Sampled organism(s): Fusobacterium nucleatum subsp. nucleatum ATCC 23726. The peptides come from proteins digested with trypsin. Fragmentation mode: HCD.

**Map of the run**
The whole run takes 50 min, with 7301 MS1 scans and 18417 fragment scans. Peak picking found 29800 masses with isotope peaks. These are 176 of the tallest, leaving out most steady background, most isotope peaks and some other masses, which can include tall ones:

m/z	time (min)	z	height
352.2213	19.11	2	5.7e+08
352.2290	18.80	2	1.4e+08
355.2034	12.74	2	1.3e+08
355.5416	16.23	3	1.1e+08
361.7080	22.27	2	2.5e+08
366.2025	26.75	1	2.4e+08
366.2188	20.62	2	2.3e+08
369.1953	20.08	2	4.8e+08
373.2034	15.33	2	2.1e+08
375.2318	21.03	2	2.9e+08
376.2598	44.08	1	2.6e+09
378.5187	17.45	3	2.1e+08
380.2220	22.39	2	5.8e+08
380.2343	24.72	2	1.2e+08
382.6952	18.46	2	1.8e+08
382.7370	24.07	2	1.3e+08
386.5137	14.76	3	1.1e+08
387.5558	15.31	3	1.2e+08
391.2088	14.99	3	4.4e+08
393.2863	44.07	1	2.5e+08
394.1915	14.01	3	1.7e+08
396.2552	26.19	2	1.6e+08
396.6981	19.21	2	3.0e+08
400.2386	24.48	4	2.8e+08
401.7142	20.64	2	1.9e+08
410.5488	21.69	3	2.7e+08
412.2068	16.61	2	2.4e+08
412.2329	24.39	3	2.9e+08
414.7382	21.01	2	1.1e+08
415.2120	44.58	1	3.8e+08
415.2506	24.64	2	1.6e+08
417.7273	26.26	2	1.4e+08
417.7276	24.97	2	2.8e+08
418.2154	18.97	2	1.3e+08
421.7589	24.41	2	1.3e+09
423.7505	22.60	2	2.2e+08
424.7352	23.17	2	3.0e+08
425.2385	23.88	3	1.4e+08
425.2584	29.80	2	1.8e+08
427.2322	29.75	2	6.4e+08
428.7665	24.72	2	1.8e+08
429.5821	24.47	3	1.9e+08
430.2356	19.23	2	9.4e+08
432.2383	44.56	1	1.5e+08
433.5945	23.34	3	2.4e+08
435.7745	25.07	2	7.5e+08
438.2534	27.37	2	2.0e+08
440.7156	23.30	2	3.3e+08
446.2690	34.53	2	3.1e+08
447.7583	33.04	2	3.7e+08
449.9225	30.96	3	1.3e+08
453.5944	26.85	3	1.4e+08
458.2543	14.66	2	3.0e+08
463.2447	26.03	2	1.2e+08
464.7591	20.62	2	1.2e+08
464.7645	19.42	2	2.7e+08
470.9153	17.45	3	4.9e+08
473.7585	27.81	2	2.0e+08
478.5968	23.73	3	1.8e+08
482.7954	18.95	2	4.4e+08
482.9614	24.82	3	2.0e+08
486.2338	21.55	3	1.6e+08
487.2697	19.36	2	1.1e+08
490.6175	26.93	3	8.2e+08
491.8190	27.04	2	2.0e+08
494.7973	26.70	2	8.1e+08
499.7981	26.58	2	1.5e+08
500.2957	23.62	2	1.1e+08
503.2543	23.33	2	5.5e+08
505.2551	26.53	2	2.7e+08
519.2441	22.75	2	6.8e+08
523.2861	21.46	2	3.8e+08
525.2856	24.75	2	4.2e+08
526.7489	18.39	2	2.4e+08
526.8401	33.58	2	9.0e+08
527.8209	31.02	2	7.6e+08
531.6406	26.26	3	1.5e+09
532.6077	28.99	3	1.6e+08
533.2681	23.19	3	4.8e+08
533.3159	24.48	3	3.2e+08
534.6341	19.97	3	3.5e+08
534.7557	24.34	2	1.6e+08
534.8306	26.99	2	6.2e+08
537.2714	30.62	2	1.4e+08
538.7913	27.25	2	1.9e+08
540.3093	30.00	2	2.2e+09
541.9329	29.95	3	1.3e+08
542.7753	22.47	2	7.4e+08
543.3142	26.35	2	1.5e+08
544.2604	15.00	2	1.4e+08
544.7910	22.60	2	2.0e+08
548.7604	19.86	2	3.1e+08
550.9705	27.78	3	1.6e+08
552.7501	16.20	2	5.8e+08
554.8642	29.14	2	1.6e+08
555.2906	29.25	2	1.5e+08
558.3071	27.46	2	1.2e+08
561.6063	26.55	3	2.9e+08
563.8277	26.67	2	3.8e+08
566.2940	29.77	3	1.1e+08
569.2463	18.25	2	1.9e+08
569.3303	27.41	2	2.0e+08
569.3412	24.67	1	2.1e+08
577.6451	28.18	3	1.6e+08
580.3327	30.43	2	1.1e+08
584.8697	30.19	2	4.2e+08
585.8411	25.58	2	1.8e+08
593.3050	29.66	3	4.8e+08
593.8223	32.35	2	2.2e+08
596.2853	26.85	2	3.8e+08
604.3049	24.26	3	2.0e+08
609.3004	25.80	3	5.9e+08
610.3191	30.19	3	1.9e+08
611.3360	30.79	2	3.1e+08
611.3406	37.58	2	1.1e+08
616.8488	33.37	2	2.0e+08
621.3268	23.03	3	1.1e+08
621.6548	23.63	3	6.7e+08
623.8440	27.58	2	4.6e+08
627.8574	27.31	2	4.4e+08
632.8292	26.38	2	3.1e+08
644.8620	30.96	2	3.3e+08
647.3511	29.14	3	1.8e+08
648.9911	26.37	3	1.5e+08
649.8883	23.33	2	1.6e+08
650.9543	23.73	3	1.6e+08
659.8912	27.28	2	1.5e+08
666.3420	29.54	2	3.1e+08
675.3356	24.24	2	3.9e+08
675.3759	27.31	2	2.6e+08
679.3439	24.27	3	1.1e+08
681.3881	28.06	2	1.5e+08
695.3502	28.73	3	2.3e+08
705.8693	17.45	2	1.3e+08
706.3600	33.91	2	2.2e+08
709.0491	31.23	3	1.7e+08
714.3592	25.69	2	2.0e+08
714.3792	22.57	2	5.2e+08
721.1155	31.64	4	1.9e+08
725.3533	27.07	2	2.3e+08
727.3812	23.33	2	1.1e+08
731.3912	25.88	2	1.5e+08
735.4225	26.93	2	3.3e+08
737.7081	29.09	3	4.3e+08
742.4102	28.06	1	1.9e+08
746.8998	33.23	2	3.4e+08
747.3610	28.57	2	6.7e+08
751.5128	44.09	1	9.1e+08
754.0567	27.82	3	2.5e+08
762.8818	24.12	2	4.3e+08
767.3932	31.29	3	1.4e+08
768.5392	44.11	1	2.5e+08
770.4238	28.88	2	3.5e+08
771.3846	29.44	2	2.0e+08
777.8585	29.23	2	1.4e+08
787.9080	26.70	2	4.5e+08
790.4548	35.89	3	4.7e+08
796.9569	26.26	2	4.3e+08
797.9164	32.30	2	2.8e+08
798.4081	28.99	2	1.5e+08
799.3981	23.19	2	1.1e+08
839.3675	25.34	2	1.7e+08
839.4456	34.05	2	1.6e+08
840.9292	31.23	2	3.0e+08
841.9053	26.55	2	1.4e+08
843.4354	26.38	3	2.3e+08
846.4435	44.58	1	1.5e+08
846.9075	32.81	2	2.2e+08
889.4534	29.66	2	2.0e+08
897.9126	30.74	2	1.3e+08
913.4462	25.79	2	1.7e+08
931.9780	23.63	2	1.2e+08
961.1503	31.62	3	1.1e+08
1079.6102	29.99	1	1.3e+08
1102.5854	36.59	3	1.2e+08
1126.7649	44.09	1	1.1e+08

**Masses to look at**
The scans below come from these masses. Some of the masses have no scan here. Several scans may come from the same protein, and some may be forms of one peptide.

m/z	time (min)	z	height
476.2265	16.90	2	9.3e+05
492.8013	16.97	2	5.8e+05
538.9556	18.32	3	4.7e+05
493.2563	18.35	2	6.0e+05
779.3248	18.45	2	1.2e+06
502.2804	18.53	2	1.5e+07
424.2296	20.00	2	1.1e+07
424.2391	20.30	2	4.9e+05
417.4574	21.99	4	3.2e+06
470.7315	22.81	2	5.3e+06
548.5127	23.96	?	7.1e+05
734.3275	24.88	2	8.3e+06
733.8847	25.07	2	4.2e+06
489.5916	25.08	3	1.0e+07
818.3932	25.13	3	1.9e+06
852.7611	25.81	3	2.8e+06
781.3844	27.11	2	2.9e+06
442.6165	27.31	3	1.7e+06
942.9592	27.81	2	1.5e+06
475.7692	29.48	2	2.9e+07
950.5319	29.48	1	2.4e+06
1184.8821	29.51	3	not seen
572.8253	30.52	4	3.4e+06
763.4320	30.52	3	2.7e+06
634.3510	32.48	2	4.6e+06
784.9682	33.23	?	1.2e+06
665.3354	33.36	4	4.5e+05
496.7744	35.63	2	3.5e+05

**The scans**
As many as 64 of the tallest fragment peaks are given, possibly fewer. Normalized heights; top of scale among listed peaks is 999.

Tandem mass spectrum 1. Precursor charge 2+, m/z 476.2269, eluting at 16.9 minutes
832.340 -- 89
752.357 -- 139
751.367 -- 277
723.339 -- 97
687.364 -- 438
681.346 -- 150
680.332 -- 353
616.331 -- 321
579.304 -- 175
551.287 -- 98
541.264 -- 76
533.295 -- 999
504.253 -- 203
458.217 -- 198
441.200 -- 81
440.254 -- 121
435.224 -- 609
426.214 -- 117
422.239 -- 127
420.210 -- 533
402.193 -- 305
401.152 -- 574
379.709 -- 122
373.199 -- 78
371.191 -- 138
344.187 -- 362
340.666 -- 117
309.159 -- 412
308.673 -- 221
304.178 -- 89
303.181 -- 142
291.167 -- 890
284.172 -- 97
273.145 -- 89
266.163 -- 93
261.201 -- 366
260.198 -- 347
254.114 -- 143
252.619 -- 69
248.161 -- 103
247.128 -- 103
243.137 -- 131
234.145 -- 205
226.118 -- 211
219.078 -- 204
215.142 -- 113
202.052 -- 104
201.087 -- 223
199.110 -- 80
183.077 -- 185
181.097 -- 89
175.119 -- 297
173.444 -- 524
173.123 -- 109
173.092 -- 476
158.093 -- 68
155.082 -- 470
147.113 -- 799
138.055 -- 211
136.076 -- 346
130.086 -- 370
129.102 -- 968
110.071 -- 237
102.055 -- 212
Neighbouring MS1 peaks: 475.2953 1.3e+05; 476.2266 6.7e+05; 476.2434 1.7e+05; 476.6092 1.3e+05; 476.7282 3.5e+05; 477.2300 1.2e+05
Peak assignments:
102.06 a1
129.10 y1-H2O
130.09 y1-NH3
147.11 y1
173.09 a2
183.08 b2-H2O
201.09 b2
234.15 y2
254.11 b3-H2O
291.17 y3
340.67 y6^2+
401.15 b4-H2O
420.21 y4
533.30 y5
616.33 y6-CH4SO
680.33 y6
687.36 y7-CH4SO
751.37 y7
Possible sequences:
* EAAM(ox)LEGSK 99%

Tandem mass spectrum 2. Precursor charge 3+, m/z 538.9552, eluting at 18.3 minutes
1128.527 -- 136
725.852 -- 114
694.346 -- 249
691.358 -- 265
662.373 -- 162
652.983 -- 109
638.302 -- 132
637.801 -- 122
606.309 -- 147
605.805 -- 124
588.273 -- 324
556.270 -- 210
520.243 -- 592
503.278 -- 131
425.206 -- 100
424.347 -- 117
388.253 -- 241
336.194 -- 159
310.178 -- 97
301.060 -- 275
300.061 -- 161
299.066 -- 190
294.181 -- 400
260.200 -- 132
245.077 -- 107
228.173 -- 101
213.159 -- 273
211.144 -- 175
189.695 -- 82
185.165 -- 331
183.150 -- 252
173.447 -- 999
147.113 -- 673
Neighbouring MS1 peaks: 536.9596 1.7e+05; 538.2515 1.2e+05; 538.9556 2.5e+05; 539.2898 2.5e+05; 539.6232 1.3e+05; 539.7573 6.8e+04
Peak assignments:
147.11 y1
211.14 b2-NH3
228.17 b2
260.20 y2
388.25 y4
503.28 y5
556.27 y11-CH4SO^2+
588.27 y11^2+
605.81 y12-CH4SO^2+
606.31 y12-CH4SO^2+ M+1
637.80 y12^2+
638.30 y12^2+ M+1
691.36 y7
694.35 y13^2+
Possible sequences:
* KVIVAM(ox)EHTSN(deam)GAIK 98%

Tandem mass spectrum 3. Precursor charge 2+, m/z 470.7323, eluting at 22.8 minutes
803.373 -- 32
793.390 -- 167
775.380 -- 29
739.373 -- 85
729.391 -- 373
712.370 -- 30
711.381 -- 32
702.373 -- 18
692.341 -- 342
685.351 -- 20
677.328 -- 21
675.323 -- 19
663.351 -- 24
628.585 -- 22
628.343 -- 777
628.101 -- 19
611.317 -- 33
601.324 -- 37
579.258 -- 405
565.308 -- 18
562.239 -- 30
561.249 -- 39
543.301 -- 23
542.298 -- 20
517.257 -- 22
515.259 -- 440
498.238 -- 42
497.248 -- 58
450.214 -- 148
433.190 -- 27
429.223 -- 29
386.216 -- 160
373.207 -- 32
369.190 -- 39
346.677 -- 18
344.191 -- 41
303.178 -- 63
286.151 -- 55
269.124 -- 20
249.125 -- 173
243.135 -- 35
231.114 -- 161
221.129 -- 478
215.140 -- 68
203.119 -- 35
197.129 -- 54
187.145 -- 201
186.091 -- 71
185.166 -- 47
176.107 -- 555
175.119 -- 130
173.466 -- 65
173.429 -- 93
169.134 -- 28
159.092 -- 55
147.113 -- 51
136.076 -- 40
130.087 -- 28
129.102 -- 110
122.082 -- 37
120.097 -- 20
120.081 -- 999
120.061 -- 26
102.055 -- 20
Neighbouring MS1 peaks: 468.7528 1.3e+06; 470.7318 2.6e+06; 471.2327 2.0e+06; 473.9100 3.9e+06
Peak assignments:
102.06 imm(E)
120.08 imm(F)
175.12 y1
187.15 int(TI-CO)
197.13 int(TI-H2O)
215.14 int(TI)
221.13 a2
231.11 b2-H2O
243.14 int(IE)
249.13 b2
286.15 y2-NH3
303.18 y2
346.68 y5^2+
386.22 y3-CH4SO
433.19 y3-NH3
450.21 y3
515.26 y4-CH4SO
561.25 y4-H2O
579.26 y4
628.34 y5-CH4SO
692.34 y5
729.39 y6-CH4SO
775.38 y6-H2O
793.39 y6
Possible sequences:
* FTIEM(ox)QR 99%

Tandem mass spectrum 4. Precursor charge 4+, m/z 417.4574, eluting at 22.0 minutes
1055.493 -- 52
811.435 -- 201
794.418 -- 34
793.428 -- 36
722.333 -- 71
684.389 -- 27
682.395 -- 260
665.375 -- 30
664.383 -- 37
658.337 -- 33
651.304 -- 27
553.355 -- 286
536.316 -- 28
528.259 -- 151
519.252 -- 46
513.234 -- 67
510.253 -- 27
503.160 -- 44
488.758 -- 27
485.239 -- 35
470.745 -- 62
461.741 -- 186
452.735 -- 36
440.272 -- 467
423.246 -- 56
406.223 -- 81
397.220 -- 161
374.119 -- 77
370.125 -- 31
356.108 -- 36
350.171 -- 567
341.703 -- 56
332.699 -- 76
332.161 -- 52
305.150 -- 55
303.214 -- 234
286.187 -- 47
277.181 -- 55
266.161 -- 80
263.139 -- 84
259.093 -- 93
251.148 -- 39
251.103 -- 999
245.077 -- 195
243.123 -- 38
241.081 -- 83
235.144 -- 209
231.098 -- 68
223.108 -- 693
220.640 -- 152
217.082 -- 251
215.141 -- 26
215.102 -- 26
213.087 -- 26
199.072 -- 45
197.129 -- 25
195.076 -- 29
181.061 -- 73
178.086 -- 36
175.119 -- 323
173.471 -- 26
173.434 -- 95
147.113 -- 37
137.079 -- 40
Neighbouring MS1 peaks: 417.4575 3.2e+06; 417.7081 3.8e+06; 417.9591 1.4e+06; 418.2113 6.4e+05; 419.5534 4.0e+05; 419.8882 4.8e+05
Peak assignments:
175.12 y1
215.10 int(VD)
217.08 int(DE-CO)
220.64 y3^2+
223.11 a2
231.10 int(EE-CO)
235.14 int(YV-CO)
241.08 int(EE-H2O)
245.08 int(DE)
251.10 b2
251.15 int(IH)
259.09 int(EE)
263.14 int(YV)
266.16 int(HK)
277.18 y4^2+
286.19 y2-NH3
303.21 y2
332.16 b3-H2O
332.70 y5-H2O^2+
341.70 y5^2+
350.17 b3
356.11 int(DEE-H2O)
374.12 int(DEE)
397.22 y6-H2O^2+
406.22 y6^2+
423.25 y3-NH3
440.27 y3
461.74 y7-H2O^2+
470.75 y7^2+
485.24 a4
503.16 int(DEEE)
513.23 b4
519.25 y8-H2O^2+
528.26 y8^2+
553.36 y4
664.38 y5-H2O
665.38 y5-NH3
682.40 y5
793.43 y6-H2O
794.42 y6-NH3
811.44 y6
Possible sequences:
* SYVYVDEEEIHKR 99%

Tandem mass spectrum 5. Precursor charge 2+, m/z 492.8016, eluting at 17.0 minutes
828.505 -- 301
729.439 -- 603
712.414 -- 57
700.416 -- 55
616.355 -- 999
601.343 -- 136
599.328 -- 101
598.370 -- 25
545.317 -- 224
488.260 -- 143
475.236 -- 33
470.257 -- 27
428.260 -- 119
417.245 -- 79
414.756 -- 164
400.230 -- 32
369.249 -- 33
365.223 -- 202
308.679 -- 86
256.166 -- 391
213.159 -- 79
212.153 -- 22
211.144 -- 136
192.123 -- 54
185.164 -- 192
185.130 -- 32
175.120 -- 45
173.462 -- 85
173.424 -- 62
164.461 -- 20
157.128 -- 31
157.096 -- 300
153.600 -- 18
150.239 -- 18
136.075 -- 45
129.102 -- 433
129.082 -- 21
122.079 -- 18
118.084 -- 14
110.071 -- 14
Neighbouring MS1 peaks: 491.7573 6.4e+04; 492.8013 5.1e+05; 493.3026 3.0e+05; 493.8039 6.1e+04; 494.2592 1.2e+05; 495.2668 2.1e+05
Peak assignments:
129.10 a2
157.10 b2
185.13 int(IA)
185.16 int(VI-CO)
213.16 int(VI)
256.17 b3
308.68 y5^2+
365.22 y6^2+
369.25 b4
400.23 y3-NH3
414.76 y7^2+
545.32 y4
599.33 y5-NH3
616.36 y5
712.41 y6-NH3
729.44 y6
828.51 y7
Possible sequences:
* GVVIAQNRK 99%

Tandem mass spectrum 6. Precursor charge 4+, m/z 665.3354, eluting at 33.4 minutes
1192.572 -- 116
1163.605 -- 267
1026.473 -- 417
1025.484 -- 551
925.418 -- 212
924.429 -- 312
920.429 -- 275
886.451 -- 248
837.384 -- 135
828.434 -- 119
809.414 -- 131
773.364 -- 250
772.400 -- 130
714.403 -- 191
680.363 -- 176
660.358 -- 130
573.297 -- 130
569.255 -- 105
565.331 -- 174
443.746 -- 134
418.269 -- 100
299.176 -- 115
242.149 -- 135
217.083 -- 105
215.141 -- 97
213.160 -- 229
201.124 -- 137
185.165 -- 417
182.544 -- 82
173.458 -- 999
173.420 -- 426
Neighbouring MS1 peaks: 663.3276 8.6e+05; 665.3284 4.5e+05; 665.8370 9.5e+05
Peak assignments:
185.17 a2
201.12 y4-NH3^2+
213.16 b2
418.27 y4
565.33 y5
573.30 b5-H2O
680.36 y6
809.41 y7
886.45 precursor^3+
924.43 y8
1025.48 y9
1163.61 b10
Possible sequences:
* IVNTYKDISEIQEVTDEDFSAIK at M+1 90%

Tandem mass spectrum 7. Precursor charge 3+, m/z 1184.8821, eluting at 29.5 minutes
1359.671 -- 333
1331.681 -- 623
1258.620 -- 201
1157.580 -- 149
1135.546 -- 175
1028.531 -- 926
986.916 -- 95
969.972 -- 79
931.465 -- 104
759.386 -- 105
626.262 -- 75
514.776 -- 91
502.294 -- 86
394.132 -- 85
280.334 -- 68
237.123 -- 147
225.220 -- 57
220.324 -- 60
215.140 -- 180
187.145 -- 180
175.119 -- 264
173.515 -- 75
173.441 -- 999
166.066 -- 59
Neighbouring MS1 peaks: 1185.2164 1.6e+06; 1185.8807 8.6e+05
Peak assignments:
175.12 y1
187.15 a2
215.14 b2
502.29 y4
514.78 y9^2+
759.39 y6
969.97 y17^2+
1028.53 y9
1157.58 y10
1258.62 y11
1359.67 y12
Possible sequences:
* LTYDDSTNEFVITDHDNNVTTEPATQEVLDR 90%

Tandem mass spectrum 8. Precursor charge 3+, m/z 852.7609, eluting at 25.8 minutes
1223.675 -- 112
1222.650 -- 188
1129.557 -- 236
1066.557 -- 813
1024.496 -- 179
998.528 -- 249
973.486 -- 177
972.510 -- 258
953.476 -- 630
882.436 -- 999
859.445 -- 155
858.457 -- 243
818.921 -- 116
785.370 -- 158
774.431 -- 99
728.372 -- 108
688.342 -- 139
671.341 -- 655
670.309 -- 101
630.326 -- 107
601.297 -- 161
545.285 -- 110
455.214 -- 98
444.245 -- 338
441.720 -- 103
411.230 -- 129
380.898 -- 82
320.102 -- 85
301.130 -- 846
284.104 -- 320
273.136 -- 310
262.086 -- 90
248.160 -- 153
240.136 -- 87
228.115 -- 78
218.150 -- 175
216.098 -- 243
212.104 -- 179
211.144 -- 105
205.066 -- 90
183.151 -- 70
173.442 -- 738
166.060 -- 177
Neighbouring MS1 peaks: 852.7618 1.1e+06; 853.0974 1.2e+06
Peak assignments:
205.07 int(GM(ox))
212.10 int(PN)
216.10 int(NT)
248.16 y2
262.09 int(GGM(ox))
411.23 y3
441.72 y7^2+
671.34 y5
688.34 b6
785.37 y6
858.46 b8
882.44 y7
953.48 y8
972.51 b9
1066.56 y9
1222.65 y11
Possible sequences:
* ISEKETGLNTGGM(ox)GVIAPNPYYTK 90%

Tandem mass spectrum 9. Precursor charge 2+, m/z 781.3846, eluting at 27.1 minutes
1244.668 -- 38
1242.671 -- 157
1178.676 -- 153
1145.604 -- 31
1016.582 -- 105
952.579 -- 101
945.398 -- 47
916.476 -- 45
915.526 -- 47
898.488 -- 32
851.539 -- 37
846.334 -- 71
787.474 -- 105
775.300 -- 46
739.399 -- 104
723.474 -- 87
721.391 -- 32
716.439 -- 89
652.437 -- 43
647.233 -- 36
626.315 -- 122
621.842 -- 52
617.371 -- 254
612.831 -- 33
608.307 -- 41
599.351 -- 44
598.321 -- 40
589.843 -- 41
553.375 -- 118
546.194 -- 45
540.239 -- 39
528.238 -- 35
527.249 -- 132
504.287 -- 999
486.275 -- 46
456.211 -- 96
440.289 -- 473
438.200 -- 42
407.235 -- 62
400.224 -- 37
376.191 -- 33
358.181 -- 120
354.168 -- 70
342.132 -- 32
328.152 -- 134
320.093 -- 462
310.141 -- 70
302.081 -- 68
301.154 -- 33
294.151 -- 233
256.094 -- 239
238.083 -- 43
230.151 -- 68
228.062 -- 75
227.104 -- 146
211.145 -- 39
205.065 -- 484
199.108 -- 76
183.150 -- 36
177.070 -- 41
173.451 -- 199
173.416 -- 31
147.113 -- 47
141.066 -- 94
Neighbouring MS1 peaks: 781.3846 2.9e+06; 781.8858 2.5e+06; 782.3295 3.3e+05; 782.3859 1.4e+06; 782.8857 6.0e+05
Peak assignments:
141.07 b2-CH4SO
147.11 y1
177.07 a2
183.15 int(LP-CO)
199.11 int(PE-CO)
205.07 b2
211.15 int(LP)
227.10 int(PE)
230.15 y2-CH4SO
256.09 b3-CH4SO
294.15 y2
301.15 int(TQA)
302.08 b3-H2O
310.14 int(PET-H2O)
320.09 b3
328.15 int(PET)
342.13 int(DPE)
358.18 int(PLM(ox))
407.24 y3
440.29 y4-CH4SO
456.21 int(PETQ)
486.28 y4-H2O
504.29 y4
527.25 int(PETQA)
546.19 b5
553.38 y5-CH4SO
589.84 y11-CH4SO^2+
612.83 y11-H2O^2+
617.37 y5
621.84 y11^2+
626.32 int(PETQAV)
647.23 b6
652.44 y6-CH4SO
716.44 y6
723.47 y7-CH4SO
775.30 b7
787.47 y7
846.33 b8
851.54 y8-CH4SO
915.53 y8
945.40 b9
952.58 y9-CH4SO
1016.58 y9
1178.68 y11-CH4SO
1242.67 y11
Possible sequences:
* M(ox)GDPETQAVLPLM(ox)K 99%

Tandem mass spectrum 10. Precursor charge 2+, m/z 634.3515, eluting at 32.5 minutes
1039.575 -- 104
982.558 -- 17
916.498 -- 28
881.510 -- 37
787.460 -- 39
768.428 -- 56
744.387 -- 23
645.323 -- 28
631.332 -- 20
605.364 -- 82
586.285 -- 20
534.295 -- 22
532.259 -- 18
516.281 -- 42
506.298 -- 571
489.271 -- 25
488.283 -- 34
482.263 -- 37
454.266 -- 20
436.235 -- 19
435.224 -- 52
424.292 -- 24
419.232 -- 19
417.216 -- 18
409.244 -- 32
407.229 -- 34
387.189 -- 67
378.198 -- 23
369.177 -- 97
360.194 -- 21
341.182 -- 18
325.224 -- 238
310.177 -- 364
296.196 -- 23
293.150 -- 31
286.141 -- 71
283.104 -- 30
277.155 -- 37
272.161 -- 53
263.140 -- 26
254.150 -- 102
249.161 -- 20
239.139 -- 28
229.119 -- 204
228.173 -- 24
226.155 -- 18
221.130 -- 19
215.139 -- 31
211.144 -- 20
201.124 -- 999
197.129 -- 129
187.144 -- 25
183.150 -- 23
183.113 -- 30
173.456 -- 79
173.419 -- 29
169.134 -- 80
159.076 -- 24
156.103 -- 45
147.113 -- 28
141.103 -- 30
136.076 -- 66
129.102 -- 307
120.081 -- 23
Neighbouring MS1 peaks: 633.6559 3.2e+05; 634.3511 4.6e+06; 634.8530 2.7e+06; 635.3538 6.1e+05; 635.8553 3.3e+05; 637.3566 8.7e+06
Peak assignments:
136.08 imm(Y)
159.08 int(GT)
169.13 int(VP-CO)
187.14 int(TL-CO)
197.13 int(VP)
201.12 a2
215.14 int(TL)
228.17 int(VK)
229.12 b2
249.16 int(LY-CO)
254.15 int(IGT-H2O)
263.14 int(YV)
272.16 int(IGT)
277.16 int(LY)
286.14 b3
293.15 y2-NH3
296.20 int(VPV)
310.18 y2
325.22 int(PVK)
360.19 int(YVP)
369.18 b4-H2O
387.19 b4
409.24 y3
424.29 int(VPVK)
435.22 int(GTLY)
482.26 b5-H2O
488.28 y4-H2O
489.27 y4-NH3
506.30 y4
605.36 y5
645.32 b6-H2O
744.39 b7-H2O
768.43 y6
881.51 y7
982.56 y8
1039.58 y9
Possible sequences:
* DIGTLYVPVKY 99%

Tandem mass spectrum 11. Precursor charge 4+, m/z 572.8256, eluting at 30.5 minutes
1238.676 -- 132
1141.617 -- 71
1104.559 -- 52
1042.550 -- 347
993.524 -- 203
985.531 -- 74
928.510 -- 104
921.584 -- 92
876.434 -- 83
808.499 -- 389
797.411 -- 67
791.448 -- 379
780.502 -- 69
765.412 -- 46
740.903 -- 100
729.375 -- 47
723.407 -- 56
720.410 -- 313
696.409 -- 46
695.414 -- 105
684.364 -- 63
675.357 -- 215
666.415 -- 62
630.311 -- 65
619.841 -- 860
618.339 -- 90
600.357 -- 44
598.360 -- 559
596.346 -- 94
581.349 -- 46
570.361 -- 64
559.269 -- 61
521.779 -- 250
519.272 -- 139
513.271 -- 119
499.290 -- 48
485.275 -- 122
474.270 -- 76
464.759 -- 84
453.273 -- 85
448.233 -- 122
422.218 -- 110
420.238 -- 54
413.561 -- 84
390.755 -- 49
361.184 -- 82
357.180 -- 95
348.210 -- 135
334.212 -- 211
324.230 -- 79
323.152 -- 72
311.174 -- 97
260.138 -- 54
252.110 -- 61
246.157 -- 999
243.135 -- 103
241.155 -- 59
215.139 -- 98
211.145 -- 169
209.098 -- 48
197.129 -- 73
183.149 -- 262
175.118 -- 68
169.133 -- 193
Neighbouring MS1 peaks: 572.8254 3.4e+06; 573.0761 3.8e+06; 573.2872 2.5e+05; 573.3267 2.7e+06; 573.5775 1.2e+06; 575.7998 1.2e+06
Peak assignments:
169.13 int(VP-CO)
175.12 y1
183.15 int(PI-CO)
197.13 int(VP)
211.15 int(PI)
215.14 int(LE-CO)
243.14 int(LE)
246.16 y2
252.11 int(GGH)
311.17 y5^2+
324.23 int(PIL)
348.21 b7^2+
357.18 int(EAGV)
361.18 y3
413.56 y12^3+
448.23 int(PVGGH)
453.27 int(PILE)
464.76 y8^2+
474.27 y4
499.29 b5
513.27 y10-NH3^2+
519.27 int(PVGGHA)
521.78 y10^2+
598.36 b6
619.84 y12^2+
675.36 y13-H2O^2+
684.36 y13^2+
695.41 b7
720.41 y6
740.90 y14^2+
780.50 a8
791.45 y7
808.50 b8
921.58 b9
928.51 y8
985.53 y9
1042.55 y10
1141.62 y11
1238.68 y12
Possible sequences:
* LKEAGVPILEPVGGHAVFLDAR 99%

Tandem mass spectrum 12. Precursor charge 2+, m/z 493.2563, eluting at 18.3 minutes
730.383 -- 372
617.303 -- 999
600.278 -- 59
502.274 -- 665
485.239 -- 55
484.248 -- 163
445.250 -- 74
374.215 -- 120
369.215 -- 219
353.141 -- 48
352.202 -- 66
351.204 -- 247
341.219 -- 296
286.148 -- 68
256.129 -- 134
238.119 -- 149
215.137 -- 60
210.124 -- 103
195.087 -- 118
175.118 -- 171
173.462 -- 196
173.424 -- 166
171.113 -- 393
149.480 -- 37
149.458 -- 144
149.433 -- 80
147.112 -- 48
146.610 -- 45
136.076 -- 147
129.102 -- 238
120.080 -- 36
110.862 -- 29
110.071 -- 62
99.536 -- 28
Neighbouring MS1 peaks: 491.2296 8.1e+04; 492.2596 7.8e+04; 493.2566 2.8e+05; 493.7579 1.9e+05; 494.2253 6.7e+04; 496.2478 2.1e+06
Peak assignments: none
Possible sequences: none found

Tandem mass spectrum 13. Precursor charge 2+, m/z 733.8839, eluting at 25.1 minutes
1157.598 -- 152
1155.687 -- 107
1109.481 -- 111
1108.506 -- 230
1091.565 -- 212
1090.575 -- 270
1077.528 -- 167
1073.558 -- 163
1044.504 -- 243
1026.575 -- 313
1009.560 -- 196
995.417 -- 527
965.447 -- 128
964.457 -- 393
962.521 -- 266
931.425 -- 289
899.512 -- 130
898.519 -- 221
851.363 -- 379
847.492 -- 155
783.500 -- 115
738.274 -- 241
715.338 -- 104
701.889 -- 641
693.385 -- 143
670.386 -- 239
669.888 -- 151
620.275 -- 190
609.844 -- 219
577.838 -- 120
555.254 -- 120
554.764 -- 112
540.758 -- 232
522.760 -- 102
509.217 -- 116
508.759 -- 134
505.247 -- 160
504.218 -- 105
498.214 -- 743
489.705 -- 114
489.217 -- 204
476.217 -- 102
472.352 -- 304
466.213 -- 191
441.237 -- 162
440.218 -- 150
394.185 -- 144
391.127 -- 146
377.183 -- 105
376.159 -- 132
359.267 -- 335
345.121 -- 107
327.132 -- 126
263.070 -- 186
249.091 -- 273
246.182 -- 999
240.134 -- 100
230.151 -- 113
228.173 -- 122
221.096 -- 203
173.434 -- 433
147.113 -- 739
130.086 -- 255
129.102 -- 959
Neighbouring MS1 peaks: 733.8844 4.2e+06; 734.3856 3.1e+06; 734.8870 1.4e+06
Peak assignments:
129.10 y1-H2O
130.09 y1-NH3
147.11 y1
221.10 a2
228.17 y2-H2O
230.15 int(TK)
246.18 y2
249.09 b2
359.27 y3
377.18 b3
472.35 y4
489.71 b8-NH3^2+
498.21 b8^2+
505.25 b4
554.76 b9^2+
609.84 y10^2+
620.28 b5
701.89 precursor-CH4SO^2+
715.34 b6-H2O
783.50 y7-CH4SO
847.49 y7
931.43 b8-CH4SO
962.52 y8
995.42 b8
1044.50 b9-CH4SO
1073.56 y9-NH3
1090.58 y9
1108.51 b9
1157.60 b10-CH4SO
Possible sequences:
* M(ox)TKQDLM(ox)DIIVK 99%
Probable co-eluting peptide: M(ox)DGAIILNDDC(cam)SK, charge 2, m/z 734.33; its peaks: b2 263.07, b4 391.13, y6 738.27, y7 851.36, y9 1077.53

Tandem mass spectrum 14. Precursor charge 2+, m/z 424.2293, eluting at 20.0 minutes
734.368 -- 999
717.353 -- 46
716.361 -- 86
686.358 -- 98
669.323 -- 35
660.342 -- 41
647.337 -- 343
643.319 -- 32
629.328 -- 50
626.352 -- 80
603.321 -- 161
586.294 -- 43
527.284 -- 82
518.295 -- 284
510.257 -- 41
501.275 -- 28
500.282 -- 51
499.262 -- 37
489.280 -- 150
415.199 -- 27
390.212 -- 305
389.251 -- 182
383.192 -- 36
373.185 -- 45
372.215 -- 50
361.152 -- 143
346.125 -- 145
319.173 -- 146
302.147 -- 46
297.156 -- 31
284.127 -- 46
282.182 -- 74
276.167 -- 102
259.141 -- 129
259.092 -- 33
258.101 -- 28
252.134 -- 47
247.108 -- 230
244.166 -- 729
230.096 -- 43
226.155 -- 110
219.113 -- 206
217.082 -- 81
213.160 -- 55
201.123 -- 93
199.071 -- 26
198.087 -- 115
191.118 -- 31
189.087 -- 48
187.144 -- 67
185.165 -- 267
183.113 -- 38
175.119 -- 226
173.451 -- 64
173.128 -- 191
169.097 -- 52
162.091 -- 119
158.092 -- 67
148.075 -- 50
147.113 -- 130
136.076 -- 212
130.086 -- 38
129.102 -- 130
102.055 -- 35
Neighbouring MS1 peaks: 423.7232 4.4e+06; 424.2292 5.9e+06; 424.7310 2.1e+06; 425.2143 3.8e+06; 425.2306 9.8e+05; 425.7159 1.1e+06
Peak assignments:
102.06 imm(E)
158.09 y1-NH3
173.13 a2
175.12 y1
183.11 b2-H2O
201.12 b2
259.14 y2-NH3
276.17 y2
346.13 int(SEE)
389.25 y3
500.28 y4-H2O
518.30 y4
629.33 y5-H2O
647.34 y5
716.36 y6-H2O
734.37 y6
Possible sequences:
* ISEEITR 99%

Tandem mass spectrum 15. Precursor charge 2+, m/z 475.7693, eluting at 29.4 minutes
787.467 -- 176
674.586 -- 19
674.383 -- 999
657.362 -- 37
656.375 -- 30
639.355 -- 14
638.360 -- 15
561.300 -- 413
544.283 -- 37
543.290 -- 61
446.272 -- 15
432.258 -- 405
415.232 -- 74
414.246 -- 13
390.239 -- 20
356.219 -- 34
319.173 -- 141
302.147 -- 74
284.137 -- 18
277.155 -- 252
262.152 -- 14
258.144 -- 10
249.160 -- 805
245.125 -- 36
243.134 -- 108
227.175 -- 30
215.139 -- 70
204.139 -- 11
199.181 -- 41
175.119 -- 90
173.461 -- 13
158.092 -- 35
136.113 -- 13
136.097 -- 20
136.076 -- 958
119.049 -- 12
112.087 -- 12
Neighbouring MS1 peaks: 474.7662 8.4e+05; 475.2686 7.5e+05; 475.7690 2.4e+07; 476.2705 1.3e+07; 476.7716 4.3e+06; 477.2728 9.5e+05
Peak assignments:
112.09 imm(R-NH3)
136.08 imm(Y)
158.09 y1-NH3
175.12 y1
199.18 int(LL-CO)
215.14 int(LE-CO)
227.18 int(LL)
243.13 int(LE)
245.13 y2-NH3
249.16 a2
258.14 int(LGS)
262.15 y2
277.16 b2
302.15 y3-NH3
319.17 y3
356.22 int(LLE)
390.24 b3
414.25 y4-H2O
415.23 y4-NH3
432.26 y4
543.29 y5-H2O
561.30 y5
656.38 y6-H2O
657.36 y6-NH3
674.38 y6
787.47 y7
Possible sequences:
* YLLELGSR 99%

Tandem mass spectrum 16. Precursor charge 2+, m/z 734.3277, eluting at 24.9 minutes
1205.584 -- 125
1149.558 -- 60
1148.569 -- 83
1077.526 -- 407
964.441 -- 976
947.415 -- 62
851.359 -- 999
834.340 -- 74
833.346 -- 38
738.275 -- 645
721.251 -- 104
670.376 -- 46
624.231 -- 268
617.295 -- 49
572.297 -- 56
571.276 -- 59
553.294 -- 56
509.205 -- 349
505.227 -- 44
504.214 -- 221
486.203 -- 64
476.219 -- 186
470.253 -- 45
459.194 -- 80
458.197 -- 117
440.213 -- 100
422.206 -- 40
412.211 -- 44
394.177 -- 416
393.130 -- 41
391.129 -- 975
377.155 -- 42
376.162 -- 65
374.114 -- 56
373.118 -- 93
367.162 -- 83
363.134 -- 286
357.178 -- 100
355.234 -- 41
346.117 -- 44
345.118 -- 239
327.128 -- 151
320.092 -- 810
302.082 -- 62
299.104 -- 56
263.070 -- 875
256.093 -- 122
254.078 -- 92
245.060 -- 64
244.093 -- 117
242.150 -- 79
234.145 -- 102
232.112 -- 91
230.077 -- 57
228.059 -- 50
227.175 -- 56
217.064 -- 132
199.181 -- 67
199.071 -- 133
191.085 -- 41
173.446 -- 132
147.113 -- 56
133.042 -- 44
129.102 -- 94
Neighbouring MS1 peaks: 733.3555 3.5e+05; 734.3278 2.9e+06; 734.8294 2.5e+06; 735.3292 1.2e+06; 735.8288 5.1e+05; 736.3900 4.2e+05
Peak assignments:
129.10 y1-H2O
133.04 imm(C(cam))
147.11 y1
199.07 b2-CH4SO
199.18 int(II-CO)
227.18 int(II)
230.08 int(ND)
234.15 y2
242.15 int(GAI)
244.09 int(DGA)
245.06 b2-H2O
256.09 b3-CH4SO
263.07 b2
302.08 b3-H2O
320.09 b3
327.13 b4-CH4SO
355.23 int(GAII)
357.18 int(DGAI)
363.13 a4
373.12 b4-H2O
376.16 y3-H2O
391.13 b4
394.18 y3
440.21 b5-CH4SO
476.22 a5
486.20 b5-H2O
504.21 b5
509.21 y4
617.30 b6
624.23 y5
721.25 y6-NH3
738.28 y6
833.35 y7-H2O
851.36 y7
947.42 y8-NH3
964.44 y8
1077.53 y9
1148.57 y10
1205.58 y11
Possible sequences:
* M(ox)DGAIILNDDC(cam)SK 99%

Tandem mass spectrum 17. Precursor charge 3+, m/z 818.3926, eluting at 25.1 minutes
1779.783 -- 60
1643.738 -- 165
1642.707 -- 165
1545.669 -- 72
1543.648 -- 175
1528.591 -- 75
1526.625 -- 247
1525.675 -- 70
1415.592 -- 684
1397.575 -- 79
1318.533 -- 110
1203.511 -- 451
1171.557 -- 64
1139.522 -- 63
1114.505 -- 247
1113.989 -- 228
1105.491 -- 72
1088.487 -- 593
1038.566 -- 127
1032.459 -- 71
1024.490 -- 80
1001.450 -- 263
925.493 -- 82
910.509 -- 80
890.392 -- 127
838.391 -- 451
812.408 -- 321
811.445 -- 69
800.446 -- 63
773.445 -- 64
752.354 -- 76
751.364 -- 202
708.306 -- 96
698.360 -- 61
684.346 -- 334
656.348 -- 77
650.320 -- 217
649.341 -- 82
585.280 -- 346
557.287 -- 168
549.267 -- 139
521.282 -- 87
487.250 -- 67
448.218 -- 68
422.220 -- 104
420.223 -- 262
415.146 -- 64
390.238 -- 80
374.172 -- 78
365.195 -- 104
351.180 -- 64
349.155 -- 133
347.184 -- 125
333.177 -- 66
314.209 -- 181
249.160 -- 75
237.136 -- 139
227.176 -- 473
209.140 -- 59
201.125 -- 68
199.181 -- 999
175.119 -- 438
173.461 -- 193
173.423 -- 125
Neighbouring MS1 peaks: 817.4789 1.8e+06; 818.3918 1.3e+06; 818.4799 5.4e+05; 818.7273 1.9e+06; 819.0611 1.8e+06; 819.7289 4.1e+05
Peak assignments:
175.12 y1
199.18 a2
209.14 int(VH-CO)
227.18 b2
237.14 int(VH)
351.18 int(NVH)
365.20 int(HVQ)
390.24 b3
415.15 int(PDN(deam)S)
420.22 y4
448.22 int(YANV)
549.27 y5
650.32 y6
708.31 y13^2+
751.36 y7
811.45 b7
838.39 y8
890.39 y16^2+
910.51 b8
1001.45 y9
1032.46 y19^2+
1038.57 b9
1088.49 y10
1105.49 y20-NH3^2+
1113.99 y20^2+
1203.51 y11
1318.53 y12
1397.58 y13-H2O
1415.59 y13
1526.63 y14-NH3
1543.65 y14
1642.71 y15
1779.78 y16
Possible sequences:
* ILYANVHVQPDN(deam)SYSTTESGTR 99%

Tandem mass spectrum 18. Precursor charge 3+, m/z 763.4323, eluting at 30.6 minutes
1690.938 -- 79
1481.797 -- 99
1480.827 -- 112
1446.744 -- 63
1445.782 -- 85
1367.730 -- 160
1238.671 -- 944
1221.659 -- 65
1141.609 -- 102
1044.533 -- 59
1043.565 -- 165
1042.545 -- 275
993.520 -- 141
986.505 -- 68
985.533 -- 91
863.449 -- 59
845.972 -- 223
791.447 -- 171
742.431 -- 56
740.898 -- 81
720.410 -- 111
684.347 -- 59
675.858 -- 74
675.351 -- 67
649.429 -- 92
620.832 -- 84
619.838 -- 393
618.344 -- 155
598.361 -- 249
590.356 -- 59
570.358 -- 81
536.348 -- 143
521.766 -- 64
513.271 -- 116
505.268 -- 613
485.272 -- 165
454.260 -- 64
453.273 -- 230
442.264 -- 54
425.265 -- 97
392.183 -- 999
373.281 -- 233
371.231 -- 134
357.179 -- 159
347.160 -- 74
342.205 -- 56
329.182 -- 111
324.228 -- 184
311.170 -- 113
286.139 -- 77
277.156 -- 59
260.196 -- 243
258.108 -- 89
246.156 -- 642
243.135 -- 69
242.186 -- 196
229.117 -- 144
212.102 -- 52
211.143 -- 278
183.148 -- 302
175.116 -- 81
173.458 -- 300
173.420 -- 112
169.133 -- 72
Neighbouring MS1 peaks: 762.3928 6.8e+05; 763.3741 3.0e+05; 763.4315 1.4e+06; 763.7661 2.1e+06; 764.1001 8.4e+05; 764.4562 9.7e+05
Same neutral mass as scan 11, in a different charge state and at about the same time. Recurring here: scan 11's y7, y9, y10, y10^2+, y11, y12, y12^2+ and y14^2+.
Peak assignments:
175.12 y1
183.15 int(PI-CO)
211.14 int(PI)
229.12 int(LD)
242.19 b2
243.14 int(LE)
246.16 y2
258.11 int(EAG)
311.17 y5^2+
324.23 int(PIL)
329.18 int(KEA)
357.18 int(EAGV)
371.23 b3
442.26 b4
453.27 int(PILE)
513.27 y10-NH3^2+
521.77 y10^2+
598.36 b6
619.84 y12^2+
675.35 y13-H2O^2+
675.86 y13-H2O^2+ M+1
684.35 y13^2+
720.41 y6
740.90 y14^2+
791.45 y7
845.97 y16^2+
985.53 y9
1042.55 y10
1141.61 y11
1221.66 y12-NH3
1238.67 y12
1367.73 y13
1480.83 b15-NH3
1690.94 y16
Possible sequences:
* LKEAGVPILEPVGGHAVFLDAR 99%

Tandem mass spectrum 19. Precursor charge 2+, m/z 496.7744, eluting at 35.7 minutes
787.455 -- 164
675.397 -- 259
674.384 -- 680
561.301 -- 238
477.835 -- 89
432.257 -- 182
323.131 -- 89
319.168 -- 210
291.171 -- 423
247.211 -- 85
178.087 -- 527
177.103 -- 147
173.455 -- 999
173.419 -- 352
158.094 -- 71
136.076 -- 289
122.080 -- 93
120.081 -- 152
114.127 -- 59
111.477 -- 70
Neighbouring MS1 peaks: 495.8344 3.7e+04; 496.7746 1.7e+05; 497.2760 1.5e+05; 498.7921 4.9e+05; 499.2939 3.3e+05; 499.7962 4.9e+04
Against scan 15, this peptide measures about 42.01 Da heavier. Shared peaks include that scan's y7. Moved by the same mass: that scan's b2 to 319.17, b3 to 432.26.
Peak assignments:
136.08 imm(Y)
158.09 y1-NH3
178.09 a1
291.17 a2
319.17 b2
432.26 b3
561.30 b4
674.38 b5
787.46 y7
Possible sequences:
* (ac)-YLLELGSR 85%

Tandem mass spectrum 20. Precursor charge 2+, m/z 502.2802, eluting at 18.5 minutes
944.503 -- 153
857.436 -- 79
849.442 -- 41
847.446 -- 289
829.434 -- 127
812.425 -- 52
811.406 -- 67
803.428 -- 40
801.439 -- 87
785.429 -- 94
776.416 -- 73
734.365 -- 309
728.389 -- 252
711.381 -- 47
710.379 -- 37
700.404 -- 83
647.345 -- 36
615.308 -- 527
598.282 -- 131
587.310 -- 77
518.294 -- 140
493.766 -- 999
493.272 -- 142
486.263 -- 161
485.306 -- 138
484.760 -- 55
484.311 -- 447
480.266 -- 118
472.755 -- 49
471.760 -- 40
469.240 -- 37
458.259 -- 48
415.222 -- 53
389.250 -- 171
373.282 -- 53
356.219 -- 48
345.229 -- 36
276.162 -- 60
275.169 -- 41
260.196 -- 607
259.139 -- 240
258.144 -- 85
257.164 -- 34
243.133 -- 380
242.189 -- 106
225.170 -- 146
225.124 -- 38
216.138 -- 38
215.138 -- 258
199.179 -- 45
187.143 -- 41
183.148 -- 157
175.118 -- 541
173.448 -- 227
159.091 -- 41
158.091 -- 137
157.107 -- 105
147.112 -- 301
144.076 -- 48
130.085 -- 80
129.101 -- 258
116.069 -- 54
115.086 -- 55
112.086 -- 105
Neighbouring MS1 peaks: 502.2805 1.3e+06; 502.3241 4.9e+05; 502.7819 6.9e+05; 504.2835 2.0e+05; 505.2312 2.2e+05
Compared with scan 14, the neutral mass is about 156.10 Da heavier. The peaks in common include that scan's y1, y2, y3, y4, y5 and y6.
Peak assignments:
112.09 imm(R-NH3)
157.11 y1-H2O
158.09 y1-NH3
175.12 y1
187.14 int(IT-CO)
215.14 int(IT)
243.13 int(EI)
259.14 y2-NH3
276.16 y2
389.25 y3
415.22 b7^2+
469.24 b4-NH3
486.26 b4
493.27 precursor-H2O^2+
493.77 precursor-NH3^2+
518.29 y4
587.31 a5
598.28 b5-NH3
615.31 b5
647.35 y5
710.38 b6-H2O
728.39 b6
734.37 y6
801.44 a7
812.43 b7-NH3
829.43 b7
847.45 y7
Possible sequences:
* RISEEITR 99%

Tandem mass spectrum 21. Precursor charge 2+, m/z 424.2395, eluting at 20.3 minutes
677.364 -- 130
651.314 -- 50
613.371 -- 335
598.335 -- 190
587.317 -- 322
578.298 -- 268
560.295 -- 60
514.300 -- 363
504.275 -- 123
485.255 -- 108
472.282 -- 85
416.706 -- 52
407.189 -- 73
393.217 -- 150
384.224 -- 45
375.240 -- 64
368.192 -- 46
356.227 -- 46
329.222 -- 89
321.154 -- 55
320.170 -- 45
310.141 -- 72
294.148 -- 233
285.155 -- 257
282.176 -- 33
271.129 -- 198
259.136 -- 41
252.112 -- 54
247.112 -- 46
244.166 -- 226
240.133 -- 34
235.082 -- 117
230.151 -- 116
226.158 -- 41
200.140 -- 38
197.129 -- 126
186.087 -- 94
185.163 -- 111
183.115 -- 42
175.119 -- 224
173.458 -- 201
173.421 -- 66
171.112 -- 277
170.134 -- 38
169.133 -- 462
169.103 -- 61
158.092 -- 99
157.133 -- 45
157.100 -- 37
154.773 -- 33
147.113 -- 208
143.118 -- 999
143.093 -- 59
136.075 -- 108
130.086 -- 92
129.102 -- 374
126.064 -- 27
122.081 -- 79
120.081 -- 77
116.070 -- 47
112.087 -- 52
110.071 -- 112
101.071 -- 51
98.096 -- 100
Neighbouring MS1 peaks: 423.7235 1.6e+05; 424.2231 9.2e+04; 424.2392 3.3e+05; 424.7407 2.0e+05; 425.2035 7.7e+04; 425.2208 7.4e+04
Peak assignments:
101.07 imm(Q)
129.10 y1-H2O
130.09 y1-NH3
143.12 a2
147.11 y1
171.11 b2
230.15 y2-CH4SO
285.16 int(VGQ)
294.15 y2
384.22 int(VGQV)
393.22 y3
514.30 y5-CH4SO
578.30 y5
613.37 y6-CH4SO
677.36 y6
Possible sequences:
* GIVGQVM(ox)K 99%

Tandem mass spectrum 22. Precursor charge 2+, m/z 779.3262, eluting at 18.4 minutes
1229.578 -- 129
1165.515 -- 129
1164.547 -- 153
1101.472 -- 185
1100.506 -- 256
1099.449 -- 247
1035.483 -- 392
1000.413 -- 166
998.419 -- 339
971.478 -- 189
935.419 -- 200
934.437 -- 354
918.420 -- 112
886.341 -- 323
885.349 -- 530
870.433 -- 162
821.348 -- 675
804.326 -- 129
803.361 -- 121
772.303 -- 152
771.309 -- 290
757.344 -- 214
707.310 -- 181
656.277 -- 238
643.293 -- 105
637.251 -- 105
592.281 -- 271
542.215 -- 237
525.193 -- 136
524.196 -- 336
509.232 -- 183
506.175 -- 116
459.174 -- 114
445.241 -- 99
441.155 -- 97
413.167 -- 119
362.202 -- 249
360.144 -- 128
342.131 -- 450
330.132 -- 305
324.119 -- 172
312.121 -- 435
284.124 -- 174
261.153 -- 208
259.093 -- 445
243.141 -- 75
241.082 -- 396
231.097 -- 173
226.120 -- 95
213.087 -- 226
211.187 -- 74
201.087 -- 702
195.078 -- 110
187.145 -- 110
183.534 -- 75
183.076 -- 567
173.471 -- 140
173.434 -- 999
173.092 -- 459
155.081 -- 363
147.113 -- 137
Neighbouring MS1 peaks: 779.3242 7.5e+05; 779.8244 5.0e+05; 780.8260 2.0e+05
Peak assignments:
147.11 y1
173.09 a2
183.08 b2-H2O
201.09 b2
261.15 y2
312.12 b3-H2O
330.13 b3
362.20 y3
441.16 b4-H2O
445.24 y4-CH4SO
459.17 b4
509.23 y4
542.22 b5-H2O
656.28 y5
771.31 y6
821.35 y7-CH4SO
885.35 y7
998.42 y8
1035.48 y9-CH4SO
Possible sequences:
* EAEETLNDM(ox)M(ox)TNK 99%

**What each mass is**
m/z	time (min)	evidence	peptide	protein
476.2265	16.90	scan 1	EAAM(ox)LEGSK	purD
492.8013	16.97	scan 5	GVVIAQNRK	purD
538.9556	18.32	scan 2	KVIVAM(ox)EHTSN(deam)GAIK	dxnH2
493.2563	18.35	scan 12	unassigned	-
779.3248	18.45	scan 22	EAEETLNDM(ox)M(ox)TNK	purD
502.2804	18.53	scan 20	RISEEITR	disA
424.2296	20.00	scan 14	ISEEITR	disA
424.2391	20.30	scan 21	GIVGQVM(ox)K	gatB
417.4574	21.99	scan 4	SYVYVDEEEIHKR	C4-dicarboxylate anaerobic carrier (D5RCY4)
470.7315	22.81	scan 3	FTIEM(ox)QR	disA
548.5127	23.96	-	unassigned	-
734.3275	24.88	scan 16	M(ox)DGAIILNDDC(cam)SK	disA
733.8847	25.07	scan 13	M(ox)TKQDLM(ox)DIIVK	disA
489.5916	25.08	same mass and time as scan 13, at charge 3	M(ox)TKQDLM(ox)DIIVK	disA
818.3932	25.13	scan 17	ILYANVHVQPDN(deam)SYSTTESGTR	disA
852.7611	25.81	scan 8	ISEKETGLNTGGM(ox)GVIAPNPYYTK	purD
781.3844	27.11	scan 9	M(ox)GDPETQAVLPLM(ox)K	purD
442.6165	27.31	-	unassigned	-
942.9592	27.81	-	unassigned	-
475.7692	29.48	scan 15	YLLELGSR	disA
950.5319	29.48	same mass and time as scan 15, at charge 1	YLLELGSR	disA
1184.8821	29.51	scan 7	LTYDDSTNEFVITDHDNNVTTEPATQEVLDR	C4-dicarboxylate anaerobic carrier (D5RCY4)
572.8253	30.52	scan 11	LKEAGVPILEPVGGHAVFLDAR	tpl
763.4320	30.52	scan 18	LKEAGVPILEPVGGHAVFLDAR	tpl
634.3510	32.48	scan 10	DIGTLYVPVKY	purD
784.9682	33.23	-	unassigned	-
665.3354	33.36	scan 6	IVNTYKDISEIQEVTDEDFSAIK at M+1	disA
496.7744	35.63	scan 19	(ac)-YLLELGSR	disA

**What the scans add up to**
- Scans 1, 5, 8, 9, 10 and 22: 6 peptides of Phosphoribosylamine--glycine ligase (purD, Q8REV7). These scans cover residues 95-103, 152-173, 216-239, 288-301 and 416-426 of its 426 residues.
- Scans 3, 6, 13, 14, 15, 16, 17, 19 and 20: 8 peptides of DNA integrity scanning protein DisA (disA, Q8RGW9). These scans cover residues 1-12, 68-102, 195-210, 303-325 and 343-349 of its 349 residues.
- Scans 4 and 7: 2 peptides of C4-dicarboxylate anaerobic carrier (HMPREF0397_1069, D5RCY4). These scans cover residues 40-70 and 271-283 of its 505 residues.